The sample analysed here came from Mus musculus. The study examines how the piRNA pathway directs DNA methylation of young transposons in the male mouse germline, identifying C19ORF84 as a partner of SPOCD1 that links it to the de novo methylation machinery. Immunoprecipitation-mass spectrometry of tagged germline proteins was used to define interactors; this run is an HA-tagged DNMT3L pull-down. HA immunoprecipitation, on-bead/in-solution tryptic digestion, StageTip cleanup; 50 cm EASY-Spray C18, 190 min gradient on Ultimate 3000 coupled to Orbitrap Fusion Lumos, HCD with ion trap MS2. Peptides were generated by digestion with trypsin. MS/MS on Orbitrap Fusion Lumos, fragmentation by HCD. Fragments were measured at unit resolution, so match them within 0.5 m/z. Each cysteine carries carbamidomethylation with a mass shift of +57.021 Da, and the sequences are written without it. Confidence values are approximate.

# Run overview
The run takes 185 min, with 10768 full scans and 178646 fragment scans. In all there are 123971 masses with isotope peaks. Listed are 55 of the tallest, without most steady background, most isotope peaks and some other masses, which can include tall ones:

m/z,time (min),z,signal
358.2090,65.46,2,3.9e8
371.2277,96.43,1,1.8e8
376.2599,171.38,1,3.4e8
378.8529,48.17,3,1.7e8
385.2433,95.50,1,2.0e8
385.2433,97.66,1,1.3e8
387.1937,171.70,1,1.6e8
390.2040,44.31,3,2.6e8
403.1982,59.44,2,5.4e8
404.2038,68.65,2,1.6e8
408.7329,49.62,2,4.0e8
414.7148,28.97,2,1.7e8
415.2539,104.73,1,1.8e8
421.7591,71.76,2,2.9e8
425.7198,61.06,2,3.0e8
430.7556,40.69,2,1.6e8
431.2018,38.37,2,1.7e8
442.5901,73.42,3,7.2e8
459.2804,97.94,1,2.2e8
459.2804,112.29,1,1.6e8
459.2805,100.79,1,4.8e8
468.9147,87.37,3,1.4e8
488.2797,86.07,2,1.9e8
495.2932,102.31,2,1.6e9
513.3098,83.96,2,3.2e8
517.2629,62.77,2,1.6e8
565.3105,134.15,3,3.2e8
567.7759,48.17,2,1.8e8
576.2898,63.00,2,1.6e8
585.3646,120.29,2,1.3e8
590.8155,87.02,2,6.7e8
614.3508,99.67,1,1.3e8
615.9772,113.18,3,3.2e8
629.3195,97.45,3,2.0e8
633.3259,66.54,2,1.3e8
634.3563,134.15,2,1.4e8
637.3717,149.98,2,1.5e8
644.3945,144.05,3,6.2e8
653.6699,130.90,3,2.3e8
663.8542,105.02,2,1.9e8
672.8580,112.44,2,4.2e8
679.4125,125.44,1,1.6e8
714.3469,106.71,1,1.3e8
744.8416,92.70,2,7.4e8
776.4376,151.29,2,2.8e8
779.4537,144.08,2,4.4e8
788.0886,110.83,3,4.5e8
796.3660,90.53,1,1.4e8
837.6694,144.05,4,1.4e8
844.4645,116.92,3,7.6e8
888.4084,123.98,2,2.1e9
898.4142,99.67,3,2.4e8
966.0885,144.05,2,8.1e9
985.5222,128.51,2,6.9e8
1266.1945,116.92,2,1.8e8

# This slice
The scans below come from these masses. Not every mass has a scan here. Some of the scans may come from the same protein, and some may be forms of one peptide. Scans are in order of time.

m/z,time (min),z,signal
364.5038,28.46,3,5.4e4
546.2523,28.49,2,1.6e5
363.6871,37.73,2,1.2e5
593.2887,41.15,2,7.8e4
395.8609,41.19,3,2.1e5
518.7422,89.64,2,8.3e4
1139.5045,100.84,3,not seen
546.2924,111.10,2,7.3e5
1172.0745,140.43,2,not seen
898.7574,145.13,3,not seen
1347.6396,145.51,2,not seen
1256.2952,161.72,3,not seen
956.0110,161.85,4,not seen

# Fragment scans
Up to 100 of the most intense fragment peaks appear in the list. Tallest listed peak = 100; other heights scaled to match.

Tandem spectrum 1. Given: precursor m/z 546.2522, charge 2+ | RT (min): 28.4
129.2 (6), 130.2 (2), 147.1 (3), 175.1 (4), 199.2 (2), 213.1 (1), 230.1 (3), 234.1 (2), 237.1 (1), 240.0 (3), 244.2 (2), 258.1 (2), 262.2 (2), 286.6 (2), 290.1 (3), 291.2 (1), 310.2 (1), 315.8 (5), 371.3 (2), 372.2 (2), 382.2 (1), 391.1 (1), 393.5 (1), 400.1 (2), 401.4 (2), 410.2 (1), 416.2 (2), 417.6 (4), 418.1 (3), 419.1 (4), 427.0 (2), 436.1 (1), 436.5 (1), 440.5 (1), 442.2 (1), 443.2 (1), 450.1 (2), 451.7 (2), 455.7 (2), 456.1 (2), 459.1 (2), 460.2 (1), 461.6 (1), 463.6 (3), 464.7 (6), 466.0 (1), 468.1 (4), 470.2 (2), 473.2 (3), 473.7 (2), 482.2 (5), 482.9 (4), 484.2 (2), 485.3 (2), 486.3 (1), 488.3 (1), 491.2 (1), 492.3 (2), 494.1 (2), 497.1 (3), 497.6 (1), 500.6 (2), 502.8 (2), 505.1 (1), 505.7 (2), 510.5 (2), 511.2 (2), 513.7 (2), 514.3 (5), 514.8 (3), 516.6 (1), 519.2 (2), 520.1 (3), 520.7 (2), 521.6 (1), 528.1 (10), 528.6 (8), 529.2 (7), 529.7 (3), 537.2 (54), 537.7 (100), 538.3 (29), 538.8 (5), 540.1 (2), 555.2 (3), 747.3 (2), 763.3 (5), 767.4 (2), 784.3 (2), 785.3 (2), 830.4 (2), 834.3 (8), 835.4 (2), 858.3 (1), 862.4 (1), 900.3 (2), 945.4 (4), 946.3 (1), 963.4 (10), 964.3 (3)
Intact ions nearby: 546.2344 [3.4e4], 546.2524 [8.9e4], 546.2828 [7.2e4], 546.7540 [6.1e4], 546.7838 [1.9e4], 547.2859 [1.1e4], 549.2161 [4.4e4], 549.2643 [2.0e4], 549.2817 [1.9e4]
Annotated peaks:
m/z 175.1: y1 +R
m/z 290.1: y2 +D
m/z 419.1: y3 +E
m/z 763.3: y6 +SEK
m/z 834.3: y7 +A
m/z 417.6: y7 2+
m/z 963.4: y8 +E
m/z 482.2: y8 2+
m/z 945.4: y8-H2O
m/z 240.0: b2-H2O
m/z 528.1: b5-NH3
m/z 784.3: b7-H2O
m/z 230.1: a2
m/z 537.2: precursor-H2O 2+
m/z 835.4: y7 isotope
m/z 964.3: y8 isotope
Peptide candidates:
1. QEASEKEDR, probability 98%
Source protein: Leucine-rich repeat-containing protein 47 (Lrrc47, Q505F5)

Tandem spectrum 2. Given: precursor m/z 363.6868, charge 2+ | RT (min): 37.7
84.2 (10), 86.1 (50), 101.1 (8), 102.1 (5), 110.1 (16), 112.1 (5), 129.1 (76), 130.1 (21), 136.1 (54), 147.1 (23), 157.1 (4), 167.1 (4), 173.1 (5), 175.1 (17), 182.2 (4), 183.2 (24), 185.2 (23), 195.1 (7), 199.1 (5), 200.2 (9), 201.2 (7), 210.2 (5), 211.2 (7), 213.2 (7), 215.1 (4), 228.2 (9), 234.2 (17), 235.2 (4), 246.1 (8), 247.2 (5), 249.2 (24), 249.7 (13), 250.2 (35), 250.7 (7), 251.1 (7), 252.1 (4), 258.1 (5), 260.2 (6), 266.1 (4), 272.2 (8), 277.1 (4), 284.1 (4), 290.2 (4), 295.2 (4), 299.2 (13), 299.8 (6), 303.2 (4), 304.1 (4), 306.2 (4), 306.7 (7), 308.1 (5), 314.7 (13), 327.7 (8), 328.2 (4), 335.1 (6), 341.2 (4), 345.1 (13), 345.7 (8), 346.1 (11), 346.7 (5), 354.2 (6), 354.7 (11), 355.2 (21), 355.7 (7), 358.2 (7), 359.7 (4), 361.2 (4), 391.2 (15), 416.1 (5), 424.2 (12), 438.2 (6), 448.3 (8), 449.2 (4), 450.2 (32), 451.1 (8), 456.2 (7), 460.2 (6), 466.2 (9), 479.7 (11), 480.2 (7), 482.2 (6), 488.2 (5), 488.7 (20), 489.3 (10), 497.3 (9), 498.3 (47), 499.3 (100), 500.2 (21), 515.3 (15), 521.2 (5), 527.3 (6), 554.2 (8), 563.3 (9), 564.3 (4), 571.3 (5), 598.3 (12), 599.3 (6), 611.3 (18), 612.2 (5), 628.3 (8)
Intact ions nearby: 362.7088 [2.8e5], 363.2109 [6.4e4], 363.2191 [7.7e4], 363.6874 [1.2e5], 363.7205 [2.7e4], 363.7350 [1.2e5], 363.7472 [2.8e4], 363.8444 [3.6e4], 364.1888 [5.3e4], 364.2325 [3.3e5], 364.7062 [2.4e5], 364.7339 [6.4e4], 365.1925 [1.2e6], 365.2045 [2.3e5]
Annotated peaks: none made
Peptide candidates: no peptide assigned

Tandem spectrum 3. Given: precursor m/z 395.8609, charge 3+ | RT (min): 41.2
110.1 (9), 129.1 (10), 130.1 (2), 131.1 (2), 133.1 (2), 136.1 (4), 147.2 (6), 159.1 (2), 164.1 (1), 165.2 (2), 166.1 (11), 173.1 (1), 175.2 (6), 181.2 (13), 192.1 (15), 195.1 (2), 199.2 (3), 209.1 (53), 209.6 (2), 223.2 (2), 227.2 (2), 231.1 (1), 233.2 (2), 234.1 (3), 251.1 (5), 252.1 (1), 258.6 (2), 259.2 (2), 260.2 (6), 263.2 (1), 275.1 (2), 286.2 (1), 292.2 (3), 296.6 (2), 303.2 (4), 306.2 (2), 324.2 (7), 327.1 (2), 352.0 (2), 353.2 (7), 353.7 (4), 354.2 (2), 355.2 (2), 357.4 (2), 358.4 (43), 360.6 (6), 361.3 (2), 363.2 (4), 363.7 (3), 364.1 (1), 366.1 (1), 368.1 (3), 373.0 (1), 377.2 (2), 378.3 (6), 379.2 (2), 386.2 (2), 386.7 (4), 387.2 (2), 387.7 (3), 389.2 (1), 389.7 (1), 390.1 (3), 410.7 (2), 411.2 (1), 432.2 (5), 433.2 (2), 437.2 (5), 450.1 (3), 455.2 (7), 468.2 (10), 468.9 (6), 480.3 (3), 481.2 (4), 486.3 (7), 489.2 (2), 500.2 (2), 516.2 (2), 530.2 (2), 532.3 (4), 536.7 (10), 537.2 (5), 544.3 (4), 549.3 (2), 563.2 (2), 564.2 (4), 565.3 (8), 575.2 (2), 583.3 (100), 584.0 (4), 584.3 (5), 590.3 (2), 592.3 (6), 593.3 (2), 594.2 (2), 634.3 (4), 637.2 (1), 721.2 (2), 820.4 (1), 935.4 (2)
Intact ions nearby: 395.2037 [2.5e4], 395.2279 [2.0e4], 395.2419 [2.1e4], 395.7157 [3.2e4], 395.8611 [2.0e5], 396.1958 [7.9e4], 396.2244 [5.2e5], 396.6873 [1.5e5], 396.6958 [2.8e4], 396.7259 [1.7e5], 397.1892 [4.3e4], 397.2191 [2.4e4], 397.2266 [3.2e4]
Annotated peaks:
m/z 175.2: y1 +R
m/z 303.2: y2 +K
m/z 432.2: y3 +E
m/z 592.3: y4 +C
m/z 353.2: y5 2+ +L
m/z 468.2: y7 2+ +DD
m/z 536.7: y8 2+ +H
m/z 358.4: y8 3+
m/z 251.1: b2 +LH
m/z 481.2: b4 +DD
m/z 594.2: b5 +L
m/z 223.2: a2
m/z 110.1: immonium H
m/z 433.2: y3 isotope
m/z 593.3: y4 isotope
Peptide candidates:
1. LHDDLCEKR, probability 90%
Source protein: Leucine-rich repeat-containing protein 47 (Lrrc47, Q505F5)

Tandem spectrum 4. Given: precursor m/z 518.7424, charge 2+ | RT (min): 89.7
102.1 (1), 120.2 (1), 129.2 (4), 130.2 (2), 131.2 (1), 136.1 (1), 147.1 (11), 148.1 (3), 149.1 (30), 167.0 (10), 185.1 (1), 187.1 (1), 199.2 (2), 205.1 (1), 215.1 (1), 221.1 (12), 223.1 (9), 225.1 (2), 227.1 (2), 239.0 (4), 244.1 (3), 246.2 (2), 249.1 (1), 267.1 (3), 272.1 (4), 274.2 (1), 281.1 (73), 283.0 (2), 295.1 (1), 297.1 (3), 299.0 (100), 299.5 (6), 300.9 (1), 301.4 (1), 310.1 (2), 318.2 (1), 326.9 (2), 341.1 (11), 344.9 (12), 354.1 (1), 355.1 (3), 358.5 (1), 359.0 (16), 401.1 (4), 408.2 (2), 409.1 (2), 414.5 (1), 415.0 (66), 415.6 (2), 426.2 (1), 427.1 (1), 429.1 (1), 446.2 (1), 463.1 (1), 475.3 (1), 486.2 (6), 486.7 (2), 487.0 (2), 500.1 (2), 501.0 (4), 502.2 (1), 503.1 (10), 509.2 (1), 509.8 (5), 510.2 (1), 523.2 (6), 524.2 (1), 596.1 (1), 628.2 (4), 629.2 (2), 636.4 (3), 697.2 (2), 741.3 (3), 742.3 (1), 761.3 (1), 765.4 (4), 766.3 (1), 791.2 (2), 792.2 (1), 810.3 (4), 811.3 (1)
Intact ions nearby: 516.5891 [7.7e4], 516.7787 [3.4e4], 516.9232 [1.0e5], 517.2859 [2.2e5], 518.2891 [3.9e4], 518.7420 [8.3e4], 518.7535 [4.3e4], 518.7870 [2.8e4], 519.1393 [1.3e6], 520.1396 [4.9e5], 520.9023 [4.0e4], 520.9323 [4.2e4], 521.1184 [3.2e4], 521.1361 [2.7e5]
Annotated peaks:
m/z 147.1: y1 +K
m/z 523.2: y4 +NYV
m/z 636.4: y5 +I
m/z 765.4: y6 +E
m/z 272.1: b2 +[Gln->pyro-Glu]-QC
m/z 401.1: b3 +E
m/z 628.2: b5 +IN
m/z 129.2: y1-H2O
m/z 244.1: a2
m/z 486.2: a4
m/z 509.8: precursor-H2O 2+
m/z 524.2: y4 isotope
m/z 629.2: b5 isotope
m/z 766.3: y6 isotope
Peptide candidates:
1. [Gln->pyro-Glu]-QCEINYVK, probability 90%
Source protein: Protein FRG1 (Frg1, P97376)

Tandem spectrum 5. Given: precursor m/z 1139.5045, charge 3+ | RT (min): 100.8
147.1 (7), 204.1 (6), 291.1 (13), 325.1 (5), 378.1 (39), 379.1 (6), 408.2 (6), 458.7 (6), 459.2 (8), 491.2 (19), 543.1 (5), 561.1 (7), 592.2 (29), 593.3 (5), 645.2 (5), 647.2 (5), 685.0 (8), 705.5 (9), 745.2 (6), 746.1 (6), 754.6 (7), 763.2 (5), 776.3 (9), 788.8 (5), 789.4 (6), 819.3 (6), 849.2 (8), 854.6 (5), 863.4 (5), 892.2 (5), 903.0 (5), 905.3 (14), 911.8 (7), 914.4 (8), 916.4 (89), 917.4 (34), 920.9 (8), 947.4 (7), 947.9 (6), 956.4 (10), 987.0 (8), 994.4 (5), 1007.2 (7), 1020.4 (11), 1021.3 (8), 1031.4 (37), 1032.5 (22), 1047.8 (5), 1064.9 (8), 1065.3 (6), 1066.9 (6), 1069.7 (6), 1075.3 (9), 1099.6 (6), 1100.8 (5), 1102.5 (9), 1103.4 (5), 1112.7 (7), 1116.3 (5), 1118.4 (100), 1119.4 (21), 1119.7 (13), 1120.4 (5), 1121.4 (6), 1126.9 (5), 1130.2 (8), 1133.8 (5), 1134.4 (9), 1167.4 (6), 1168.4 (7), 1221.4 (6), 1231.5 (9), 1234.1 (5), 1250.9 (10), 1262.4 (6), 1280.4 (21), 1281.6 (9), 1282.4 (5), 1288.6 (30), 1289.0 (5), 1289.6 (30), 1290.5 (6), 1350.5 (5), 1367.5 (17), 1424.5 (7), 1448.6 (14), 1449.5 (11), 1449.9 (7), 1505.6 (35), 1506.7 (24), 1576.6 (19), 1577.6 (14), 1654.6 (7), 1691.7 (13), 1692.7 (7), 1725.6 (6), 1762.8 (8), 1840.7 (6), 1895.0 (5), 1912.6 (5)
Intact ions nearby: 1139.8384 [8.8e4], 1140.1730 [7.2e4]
Annotated peaks:
m/z 147.1: y1 +K
m/z 204.1: y2 +G
m/z 291.1: y3 +S
m/z 378.1: y4 +S
m/z 491.2: y5 +L
m/z 592.2: y6 +T
m/z 705.5: y7 +L
m/z 819.3: y8 +N
m/z 916.4: y9 +P
m/z 458.7: y9 2+
m/z 1031.4: y10 +D
m/z 1118.4: y11 +S
m/z 1231.5: y12 +L
m/z 1288.6: y13 +G
m/z 1448.6: y14 +C
m/z 1505.6: y15 +G
m/z 1576.6: y16 +A
m/z 788.8: y16 2+
m/z 1691.7: y17 +D
m/z 1762.8: y18 +A
m/z 647.2: b6
m/z 776.3: b7 +E
m/z 905.3: b8 +E
m/z 1020.4: b9 +D
m/z 1167.4: b10 +M[Oxidation]
m/z 1280.4: b11 +L
m/z 1367.5: b12 +S
m/z 1424.5: b13 +G
m/z 763.2: b14 2+ +T
m/z 1654.6: b15 +E
m/z 1725.6: b16 +A
m/z 863.4: b16 2+
m/z 1840.7: b17 +D
m/z 920.9: b17 2+
m/z 956.4: b18 2+ +A
m/z 1064.9: b20 2+ +GC
m/z 1250.9: b24 2+
m/z 1262.4: b11-H2O
m/z 1350.5: b12-NH3
m/z 911.8: b17-H2O 2+
m/z 947.4: b18-H2O 2+
m/z 379.1: y4 isotope
m/z 593.3: y6 isotope
m/z 917.4: y9 isotope
m/z 1021.3: b9 isotope
m/z 1032.5: y10 isotope
m/z 1119.4: y11 isotope
m/z 1577.6: y16 isotope
m/z 1692.7: y17 isotope
Peptide candidates:
1. STSENKEEDM[Oxidation]LSGTEADAGCGLSDPNLTLSSGK, probability 99%
Source protein: Leucine-rich repeat-containing protein 47 (Lrrc47, Q505F5)

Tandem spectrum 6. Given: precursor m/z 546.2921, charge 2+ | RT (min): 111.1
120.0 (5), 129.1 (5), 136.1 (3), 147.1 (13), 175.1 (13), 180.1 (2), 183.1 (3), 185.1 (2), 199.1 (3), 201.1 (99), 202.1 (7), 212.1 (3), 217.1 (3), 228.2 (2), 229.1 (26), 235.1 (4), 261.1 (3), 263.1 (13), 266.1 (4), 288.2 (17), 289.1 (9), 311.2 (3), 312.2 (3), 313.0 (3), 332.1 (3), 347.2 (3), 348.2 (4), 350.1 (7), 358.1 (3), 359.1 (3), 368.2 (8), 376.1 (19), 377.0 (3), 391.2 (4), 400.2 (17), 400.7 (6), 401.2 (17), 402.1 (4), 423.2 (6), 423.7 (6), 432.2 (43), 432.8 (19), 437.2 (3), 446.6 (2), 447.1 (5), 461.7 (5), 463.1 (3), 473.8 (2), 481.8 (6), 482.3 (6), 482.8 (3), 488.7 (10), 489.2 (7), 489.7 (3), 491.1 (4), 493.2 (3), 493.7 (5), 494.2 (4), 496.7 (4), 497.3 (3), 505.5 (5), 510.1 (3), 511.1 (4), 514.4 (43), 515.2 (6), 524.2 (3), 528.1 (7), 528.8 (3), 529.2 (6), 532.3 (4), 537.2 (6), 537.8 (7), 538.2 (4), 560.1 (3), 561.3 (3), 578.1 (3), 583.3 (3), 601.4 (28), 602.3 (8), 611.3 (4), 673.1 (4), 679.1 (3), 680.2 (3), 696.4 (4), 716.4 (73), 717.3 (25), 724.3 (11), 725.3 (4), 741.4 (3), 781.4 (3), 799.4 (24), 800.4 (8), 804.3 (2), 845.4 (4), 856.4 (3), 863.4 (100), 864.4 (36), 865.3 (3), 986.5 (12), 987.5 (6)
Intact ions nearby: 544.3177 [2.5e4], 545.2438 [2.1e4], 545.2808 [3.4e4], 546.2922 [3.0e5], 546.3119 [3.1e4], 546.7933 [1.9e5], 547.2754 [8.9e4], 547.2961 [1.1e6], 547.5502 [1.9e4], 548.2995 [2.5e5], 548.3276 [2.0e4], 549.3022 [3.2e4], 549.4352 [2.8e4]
Annotated peaks:
m/z 175.1: y1 +R
m/z 288.2: y2 +L
m/z 401.2: y3 +I
m/z 514.4: y4 +L
m/z 601.4: y5 +S
m/z 716.4: y6 +D
m/z 863.4: y7 +M[Oxidation]
m/z 432.2: y7 2+
m/z 488.7: y8 2+ +I
m/z 229.1: b2 +DI
m/z 376.1: b3 +M[Oxidation]
m/z 491.1: b4 +D
m/z 578.1: b5 +S
m/z 804.3: b7 +LI
m/z 497.3: y4-NH3
m/z 845.4: y7-H2O
m/z 358.1: b3-H2O
m/z 201.1: a2
m/z 348.2: a3
m/z 377.0: b3 isotope
m/z 402.1: y3 isotope
m/z 515.2: y4 isotope
m/z 602.3: y5 isotope
m/z 717.3: y6 isotope
m/z 864.4: y7 isotope
Peptide candidates:
1. DIM[Oxidation]DSLILR, probability 99%
Source protein: Leucine-rich repeat-containing protein 47 (Lrrc47, Q505F5)

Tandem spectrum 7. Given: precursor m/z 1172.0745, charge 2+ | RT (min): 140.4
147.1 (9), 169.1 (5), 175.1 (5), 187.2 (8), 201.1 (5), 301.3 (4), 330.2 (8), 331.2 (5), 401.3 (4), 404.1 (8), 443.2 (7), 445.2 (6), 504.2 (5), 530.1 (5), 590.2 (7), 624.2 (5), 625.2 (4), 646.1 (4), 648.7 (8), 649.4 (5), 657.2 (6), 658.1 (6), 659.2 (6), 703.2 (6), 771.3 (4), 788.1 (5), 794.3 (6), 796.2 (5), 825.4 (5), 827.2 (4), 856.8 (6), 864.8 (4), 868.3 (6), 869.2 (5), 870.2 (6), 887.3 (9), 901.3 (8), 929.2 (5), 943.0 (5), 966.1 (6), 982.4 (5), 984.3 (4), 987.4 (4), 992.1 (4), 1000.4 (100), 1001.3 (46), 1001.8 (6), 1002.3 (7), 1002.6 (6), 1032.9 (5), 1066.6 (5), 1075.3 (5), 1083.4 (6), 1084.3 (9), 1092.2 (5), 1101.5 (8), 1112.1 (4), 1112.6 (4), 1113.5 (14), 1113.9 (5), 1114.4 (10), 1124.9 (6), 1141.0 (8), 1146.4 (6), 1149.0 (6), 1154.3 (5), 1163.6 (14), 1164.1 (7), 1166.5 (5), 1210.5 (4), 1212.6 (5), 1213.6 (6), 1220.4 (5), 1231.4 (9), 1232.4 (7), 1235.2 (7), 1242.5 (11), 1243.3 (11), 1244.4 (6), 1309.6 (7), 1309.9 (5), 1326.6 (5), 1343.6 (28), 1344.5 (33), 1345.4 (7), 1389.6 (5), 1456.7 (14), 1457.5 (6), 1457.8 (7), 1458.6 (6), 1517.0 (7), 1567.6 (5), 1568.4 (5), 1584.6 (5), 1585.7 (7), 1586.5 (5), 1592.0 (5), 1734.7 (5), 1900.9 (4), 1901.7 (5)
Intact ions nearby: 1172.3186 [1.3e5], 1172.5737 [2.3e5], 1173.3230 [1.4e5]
Annotated peaks:
m/z 147.1: y1 +K
m/z 404.1: y3 +CP
m/z 590.2: y5 +AD
m/z 703.2: y6 +L
m/z 1113.5: y10
m/z 1242.5: y11 +E
m/z 1456.7: y13 +LT
m/z 1900.9: y17
m/z 330.2: b3 +TLD
m/z 443.2: b4 +L
m/z 887.3: b8
m/z 1101.5: b10 +LT
m/z 870.2: b8-NH3
m/z 1083.4: b10-H2O
m/z 1084.3: b10-NH3
m/z 1212.6: b11-H2O
m/z 1213.6: b11-NH3
m/z 187.2: a2
m/z 1000.4: y9 or b9
m/z 1343.6: y12 or b12
m/z 1243.3: y11 isotope
Peptide candidates:
1. TLDLSN[Deamidated]NQLTEIPAELADCPK, probability 50%
2. TLDLSNN[Deamidated]QLTEIPAELADCPK, probability 25%
3. TLDLSNNQ[Deamidated]LTEIPAELADCPK, probability 25%
These differ only in where the modification sits.
Source protein: Leucine-rich repeat-containing protein 47 (Lrrc47, Q505F5)

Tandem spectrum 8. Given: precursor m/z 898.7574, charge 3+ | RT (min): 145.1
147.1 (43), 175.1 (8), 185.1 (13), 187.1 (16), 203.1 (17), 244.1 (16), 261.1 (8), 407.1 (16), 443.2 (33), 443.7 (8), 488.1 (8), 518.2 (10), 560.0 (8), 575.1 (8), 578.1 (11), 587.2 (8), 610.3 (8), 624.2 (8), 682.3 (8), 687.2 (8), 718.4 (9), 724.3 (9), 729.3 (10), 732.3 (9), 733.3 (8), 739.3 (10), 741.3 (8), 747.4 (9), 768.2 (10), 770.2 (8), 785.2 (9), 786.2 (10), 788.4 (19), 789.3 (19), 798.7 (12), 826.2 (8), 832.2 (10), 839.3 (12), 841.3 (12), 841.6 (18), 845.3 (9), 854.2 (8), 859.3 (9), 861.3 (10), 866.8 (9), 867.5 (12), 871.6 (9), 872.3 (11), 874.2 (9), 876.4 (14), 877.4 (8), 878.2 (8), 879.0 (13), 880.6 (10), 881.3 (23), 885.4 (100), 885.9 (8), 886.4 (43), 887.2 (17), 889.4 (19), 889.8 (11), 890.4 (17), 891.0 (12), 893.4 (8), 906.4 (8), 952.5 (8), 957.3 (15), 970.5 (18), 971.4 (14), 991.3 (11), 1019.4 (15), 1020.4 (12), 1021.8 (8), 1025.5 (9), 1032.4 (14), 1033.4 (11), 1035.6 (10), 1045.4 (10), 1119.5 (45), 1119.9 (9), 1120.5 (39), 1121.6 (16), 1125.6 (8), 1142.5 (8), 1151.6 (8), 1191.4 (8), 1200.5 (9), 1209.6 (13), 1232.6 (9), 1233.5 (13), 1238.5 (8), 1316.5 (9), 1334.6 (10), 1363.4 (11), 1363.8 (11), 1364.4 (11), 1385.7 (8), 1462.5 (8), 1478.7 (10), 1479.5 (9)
Annotated peaks:
m/z 147.1: y1 +K
m/z 578.1: y5
m/z 788.4: y7 +PI
m/z 885.4: y8 +P
m/z 443.2: y8 2+
m/z 1032.4: y9 +F
m/z 1119.5: y10 +S
m/z 1232.6: y11 +I
m/z 244.1: b2 +EN
m/z 407.1: b3 +Y
m/z 876.4: b7
m/z 991.3: b8 +D
m/z 1191.4: b10 +AE
m/z 682.3: b12 2+ +GD
m/z 1462.5: b13 +V
m/z 732.3: b13 2+
m/z 867.5: y8-H2O
m/z 1045.4: b9-NH3
m/z 877.4: b7 isotope
m/z 1033.4: y9 isotope
Peptide candidates:
1. ENYPCLVDAEGDVISFPPITNSEK, probability 99%
Source protein: Leucine-rich repeat-containing protein 47 (Lrrc47, Q505F5)

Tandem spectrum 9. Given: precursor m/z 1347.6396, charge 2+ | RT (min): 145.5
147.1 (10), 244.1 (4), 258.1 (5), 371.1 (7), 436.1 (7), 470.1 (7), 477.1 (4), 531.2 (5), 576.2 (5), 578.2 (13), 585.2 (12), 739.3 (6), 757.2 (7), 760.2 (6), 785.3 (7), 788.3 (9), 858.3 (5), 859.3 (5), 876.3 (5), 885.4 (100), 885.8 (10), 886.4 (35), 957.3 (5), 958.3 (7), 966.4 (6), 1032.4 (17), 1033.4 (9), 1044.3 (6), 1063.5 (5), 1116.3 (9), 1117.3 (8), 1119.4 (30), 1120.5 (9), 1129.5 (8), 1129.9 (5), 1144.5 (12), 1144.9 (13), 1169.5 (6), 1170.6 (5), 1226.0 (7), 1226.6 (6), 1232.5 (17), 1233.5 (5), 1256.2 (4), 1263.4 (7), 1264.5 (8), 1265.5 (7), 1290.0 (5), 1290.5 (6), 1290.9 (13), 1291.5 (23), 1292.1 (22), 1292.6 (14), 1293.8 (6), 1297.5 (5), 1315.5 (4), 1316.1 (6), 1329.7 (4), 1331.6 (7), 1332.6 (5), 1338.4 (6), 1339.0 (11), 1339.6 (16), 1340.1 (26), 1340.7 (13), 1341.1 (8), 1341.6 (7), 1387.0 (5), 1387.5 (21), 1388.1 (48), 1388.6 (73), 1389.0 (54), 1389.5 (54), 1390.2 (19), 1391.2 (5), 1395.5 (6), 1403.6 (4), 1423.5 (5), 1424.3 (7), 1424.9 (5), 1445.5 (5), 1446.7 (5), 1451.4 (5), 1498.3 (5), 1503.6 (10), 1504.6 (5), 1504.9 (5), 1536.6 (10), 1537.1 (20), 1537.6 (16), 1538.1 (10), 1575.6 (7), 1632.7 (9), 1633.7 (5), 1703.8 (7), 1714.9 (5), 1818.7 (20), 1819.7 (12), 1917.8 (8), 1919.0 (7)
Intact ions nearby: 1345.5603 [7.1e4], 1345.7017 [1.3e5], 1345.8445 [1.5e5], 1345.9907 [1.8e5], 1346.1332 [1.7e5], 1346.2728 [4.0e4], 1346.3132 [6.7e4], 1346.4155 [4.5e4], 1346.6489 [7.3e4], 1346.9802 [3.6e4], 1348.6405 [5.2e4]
The same neutral mass as scan 8, in a different charge state and at about the same time. The peaks in common include that scan's b7, y1, y5, y7, y8, y9, y10 and y11.
Annotated peaks:
m/z 147.1: y1 +K
m/z 477.1: y4 +NSE
m/z 578.2: y5 +T
m/z 788.3: y7 +PI
m/z 885.4: y8 +P
m/z 1032.4: y9 +F
m/z 1119.4: y10 +S
m/z 1232.5: y11 +I
m/z 1331.6: y12 +V
m/z 1503.6: y14 +GD
m/z 1632.7: y15 +E
m/z 1703.8: y16 +A
m/z 1818.7: y17 +D
m/z 1917.8: y18 +V
m/z 1144.9: y21 2+ +PCL
m/z 1226.0: y22 2+ +Y
m/z 244.1: b2 +EN
m/z 876.3: b7
m/z 1575.6: b14
m/z 258.1: y2-H2O
m/z 760.2: b6-NH3
m/z 858.3: b7-H2O
m/z 1044.3: b9-H2O
m/z 1445.5: b13-NH3
m/z 1339.6: precursor-NH3 2+
m/z 1033.4: y9 isotope
m/z 1120.5: y10 isotope
m/z 1233.5: y11 isotope
m/z 1332.6: y12 isotope
m/z 1504.6: y14 isotope
m/z 1633.7: y15 isotope
m/z 1819.7: y17 isotope
m/z 1919.0: y18 isotope
Peptide candidates:
1. ENYPCLVDAEGDVISFPPITNSEK, probability 99%
Source protein: Leucine-rich repeat-containing protein 47 (Lrrc47, Q505F5)

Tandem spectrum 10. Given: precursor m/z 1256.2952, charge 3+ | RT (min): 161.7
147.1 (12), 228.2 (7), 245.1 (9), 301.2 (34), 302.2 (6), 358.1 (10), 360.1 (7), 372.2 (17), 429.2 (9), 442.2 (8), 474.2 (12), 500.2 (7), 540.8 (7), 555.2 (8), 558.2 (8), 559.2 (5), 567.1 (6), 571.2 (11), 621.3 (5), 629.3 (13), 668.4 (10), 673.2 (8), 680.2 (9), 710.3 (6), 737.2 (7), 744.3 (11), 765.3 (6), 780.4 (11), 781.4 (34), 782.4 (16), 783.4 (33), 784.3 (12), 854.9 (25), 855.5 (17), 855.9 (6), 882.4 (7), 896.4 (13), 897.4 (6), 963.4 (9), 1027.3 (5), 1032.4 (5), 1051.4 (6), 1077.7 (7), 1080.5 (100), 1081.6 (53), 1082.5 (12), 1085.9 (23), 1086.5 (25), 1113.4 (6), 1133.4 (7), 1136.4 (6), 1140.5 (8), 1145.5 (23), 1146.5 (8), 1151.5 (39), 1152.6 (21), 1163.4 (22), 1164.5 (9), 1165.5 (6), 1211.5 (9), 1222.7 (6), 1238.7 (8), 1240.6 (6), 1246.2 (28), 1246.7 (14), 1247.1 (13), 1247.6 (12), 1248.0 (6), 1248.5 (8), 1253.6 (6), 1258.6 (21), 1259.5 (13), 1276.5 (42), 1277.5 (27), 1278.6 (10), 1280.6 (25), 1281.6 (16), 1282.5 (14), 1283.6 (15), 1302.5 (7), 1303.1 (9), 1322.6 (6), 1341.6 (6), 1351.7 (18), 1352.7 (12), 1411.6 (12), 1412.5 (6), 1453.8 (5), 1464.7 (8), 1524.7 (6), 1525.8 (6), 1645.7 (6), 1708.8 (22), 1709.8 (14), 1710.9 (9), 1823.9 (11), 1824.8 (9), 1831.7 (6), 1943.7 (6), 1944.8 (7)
Annotated peaks:
m/z 147.1: y1 +K
m/z 301.2: y3 +PG
m/z 372.2: y4 +A
m/z 500.2: y5 +Q
m/z 571.2: y6 +A
m/z 781.4: y8 +PL
m/z 882.4: y9 +T
m/z 442.2: y9 2+
m/z 1080.5: y11 +PT
m/z 540.8: y11 2+
m/z 1151.5: y12 +A
m/z 1280.6: y13 +E
m/z 1351.7: y14 +A
m/z 1464.7: y15 +L
m/z 1708.8: y17 +PM[Oxidation]
m/z 854.9: y17 2+
m/z 1823.9: y18 +D
m/z 1140.5: y22 2+
m/z 1246.2: y24 2+ +PD
m/z 1303.1: y25 2+ +L
m/z 567.1: b5
m/z 680.2: b6 +L
m/z 737.2: b7 +G
m/z 963.4: b9 +PE
m/z 1163.4: b11 +SI
m/z 1276.5: b12 +L
m/z 1943.7: b18
m/z 1032.4: b10-H2O
m/z 1145.5: b11-H2O
m/z 1258.6: b12-H2O
m/z 782.4: y8 isotope
m/z 1081.6: y11 isotope
m/z 1146.5: b11-H2O isotope
m/z 1152.6: y12 isotope
m/z 1164.5: b11 isotope
m/z 1259.5: b12-H2O isotope
m/z 1277.5: b12 isotope
m/z 1281.6: y13 isotope
m/z 1352.7: y14 isotope
m/z 1709.8: y17 isotope
m/z 1824.8: y18 isotope
m/z 1944.8: b18 isotope
Peptide candidates:
1. FCSGDLGPESILPDTQLLDPM[Oxidation]LAEAPTTPLAQAPGK, probability 99%
Source protein: Long-chain fatty acid transport protein 1 (Slc27a1, Q60714)

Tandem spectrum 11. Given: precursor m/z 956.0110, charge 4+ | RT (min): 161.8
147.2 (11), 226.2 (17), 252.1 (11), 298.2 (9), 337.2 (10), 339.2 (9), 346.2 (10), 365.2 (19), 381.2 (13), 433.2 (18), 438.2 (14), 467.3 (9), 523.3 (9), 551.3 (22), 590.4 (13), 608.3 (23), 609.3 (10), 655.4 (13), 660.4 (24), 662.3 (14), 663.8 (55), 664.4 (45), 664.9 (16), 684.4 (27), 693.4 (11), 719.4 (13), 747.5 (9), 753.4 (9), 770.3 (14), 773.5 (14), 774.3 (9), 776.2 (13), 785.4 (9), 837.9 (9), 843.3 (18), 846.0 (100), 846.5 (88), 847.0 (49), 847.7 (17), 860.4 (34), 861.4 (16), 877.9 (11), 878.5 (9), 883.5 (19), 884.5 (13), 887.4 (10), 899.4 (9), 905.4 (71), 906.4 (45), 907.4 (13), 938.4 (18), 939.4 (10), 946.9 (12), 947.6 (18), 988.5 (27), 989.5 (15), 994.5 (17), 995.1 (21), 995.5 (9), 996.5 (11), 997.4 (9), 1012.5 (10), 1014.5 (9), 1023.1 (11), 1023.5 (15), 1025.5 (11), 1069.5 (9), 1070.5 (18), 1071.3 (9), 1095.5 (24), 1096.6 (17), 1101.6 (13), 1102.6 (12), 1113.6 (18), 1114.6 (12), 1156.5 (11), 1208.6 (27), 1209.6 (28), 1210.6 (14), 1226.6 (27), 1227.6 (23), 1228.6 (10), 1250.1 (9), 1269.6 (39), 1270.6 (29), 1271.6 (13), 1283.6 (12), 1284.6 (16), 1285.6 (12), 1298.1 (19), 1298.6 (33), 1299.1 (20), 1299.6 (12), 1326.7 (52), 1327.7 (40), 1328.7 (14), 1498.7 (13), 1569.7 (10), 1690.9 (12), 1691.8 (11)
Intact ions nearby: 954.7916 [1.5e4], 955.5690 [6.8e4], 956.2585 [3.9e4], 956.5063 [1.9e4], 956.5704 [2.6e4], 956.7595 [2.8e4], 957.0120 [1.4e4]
Annotated peaks:
m/z 346.2: y3 +GNR
m/z 433.2: y4 +S
m/z 660.4: y6 +NL
m/z 773.5: y7 +L
m/z 860.4: y8 +S
m/z 988.5: y9 +Q
m/z 1101.6: y10 +L
m/z 551.3: y10 2+
m/z 1326.7: y12 +PQ
m/z 663.8: y12 2+
m/z 1690.9: y16
m/z 846.0: y16 2+
m/z 1023.5: y20 2+
m/z 1250.1: y25 2+
m/z 1298.6: y26 2+ +P
m/z 770.3: b8
m/z 883.5: b9 +L
m/z 1012.5: b10 +E
m/z 1113.6: b11 +T
m/z 1226.6: b12 +L
m/z 753.4: b8-NH3
m/z 1095.5: b11-H2O
m/z 1208.6: b12-H2O
m/z 1209.6: b12-NH3
m/z 994.5: y19 2+ or b10-H2O
m/z 774.3: y7 isotope
m/z 861.4: y8 isotope
m/z 884.5: b9 isotope
m/z 989.5: y9 isotope
m/z 1096.6: b11-H2O isotope
m/z 1102.6: y10 isotope
m/z 1210.6: b12-NH3 isotope
m/z 1227.6: b12 isotope
m/z 1327.7: y12 isotope
m/z 1691.8: y16 isotope
Peptide candidates:
1. VLDLSGNALETLPPGEGLGPAEPPGLPQLQSLNLSGNR, probability 90%
Source protein: Leucine-rich repeat-containing protein 47 (Lrrc47, Q505F5)

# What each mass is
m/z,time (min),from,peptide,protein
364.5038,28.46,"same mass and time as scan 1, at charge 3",QEASEKEDR,Lrrc47
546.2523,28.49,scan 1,QEASEKEDR,Lrrc47
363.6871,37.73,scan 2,no label,-
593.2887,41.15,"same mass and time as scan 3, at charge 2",LHDDLCEKR,Lrrc47
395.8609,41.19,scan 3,LHDDLCEKR,Lrrc47
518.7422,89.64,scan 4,[Gln->pyro-Glu]-QCEINYVK,Frg1
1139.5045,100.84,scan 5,STSENKEEDM[Oxidation]LSGTEADAGCGLSDPNLTLSSGK,Lrrc47
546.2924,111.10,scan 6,DIM[Oxidation]DSLILR,Lrrc47
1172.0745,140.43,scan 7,TLDLSN[Deamidated]NQLTEIPAELADCPK (site uncertain),Lrrc47
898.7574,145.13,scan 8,ENYPCLVDAEGDVISFPPITNSEK,Lrrc47
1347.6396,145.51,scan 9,ENYPCLVDAEGDVISFPPITNSEK,Lrrc47
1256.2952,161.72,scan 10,FCSGDLGPESILPDTQLLDPM[Oxidation]LAEAPTTPLAQAPGK,Slc27a1
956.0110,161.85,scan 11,VLDLSGNALETLPPGEGLGPAEPPGLPQLQSLNLSGNR,Lrrc47

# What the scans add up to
- Scans 1, 3, 5, 6, 7, 8, 9 and 11: 7 peptides of Leucine-rich repeat-containing protein 47 (Lrrc47, Q505F5). These scans cover residues 105-142, 208-228, 273-281, 361-369, 445-468, 493-501 and 508-540 of its 581 residues.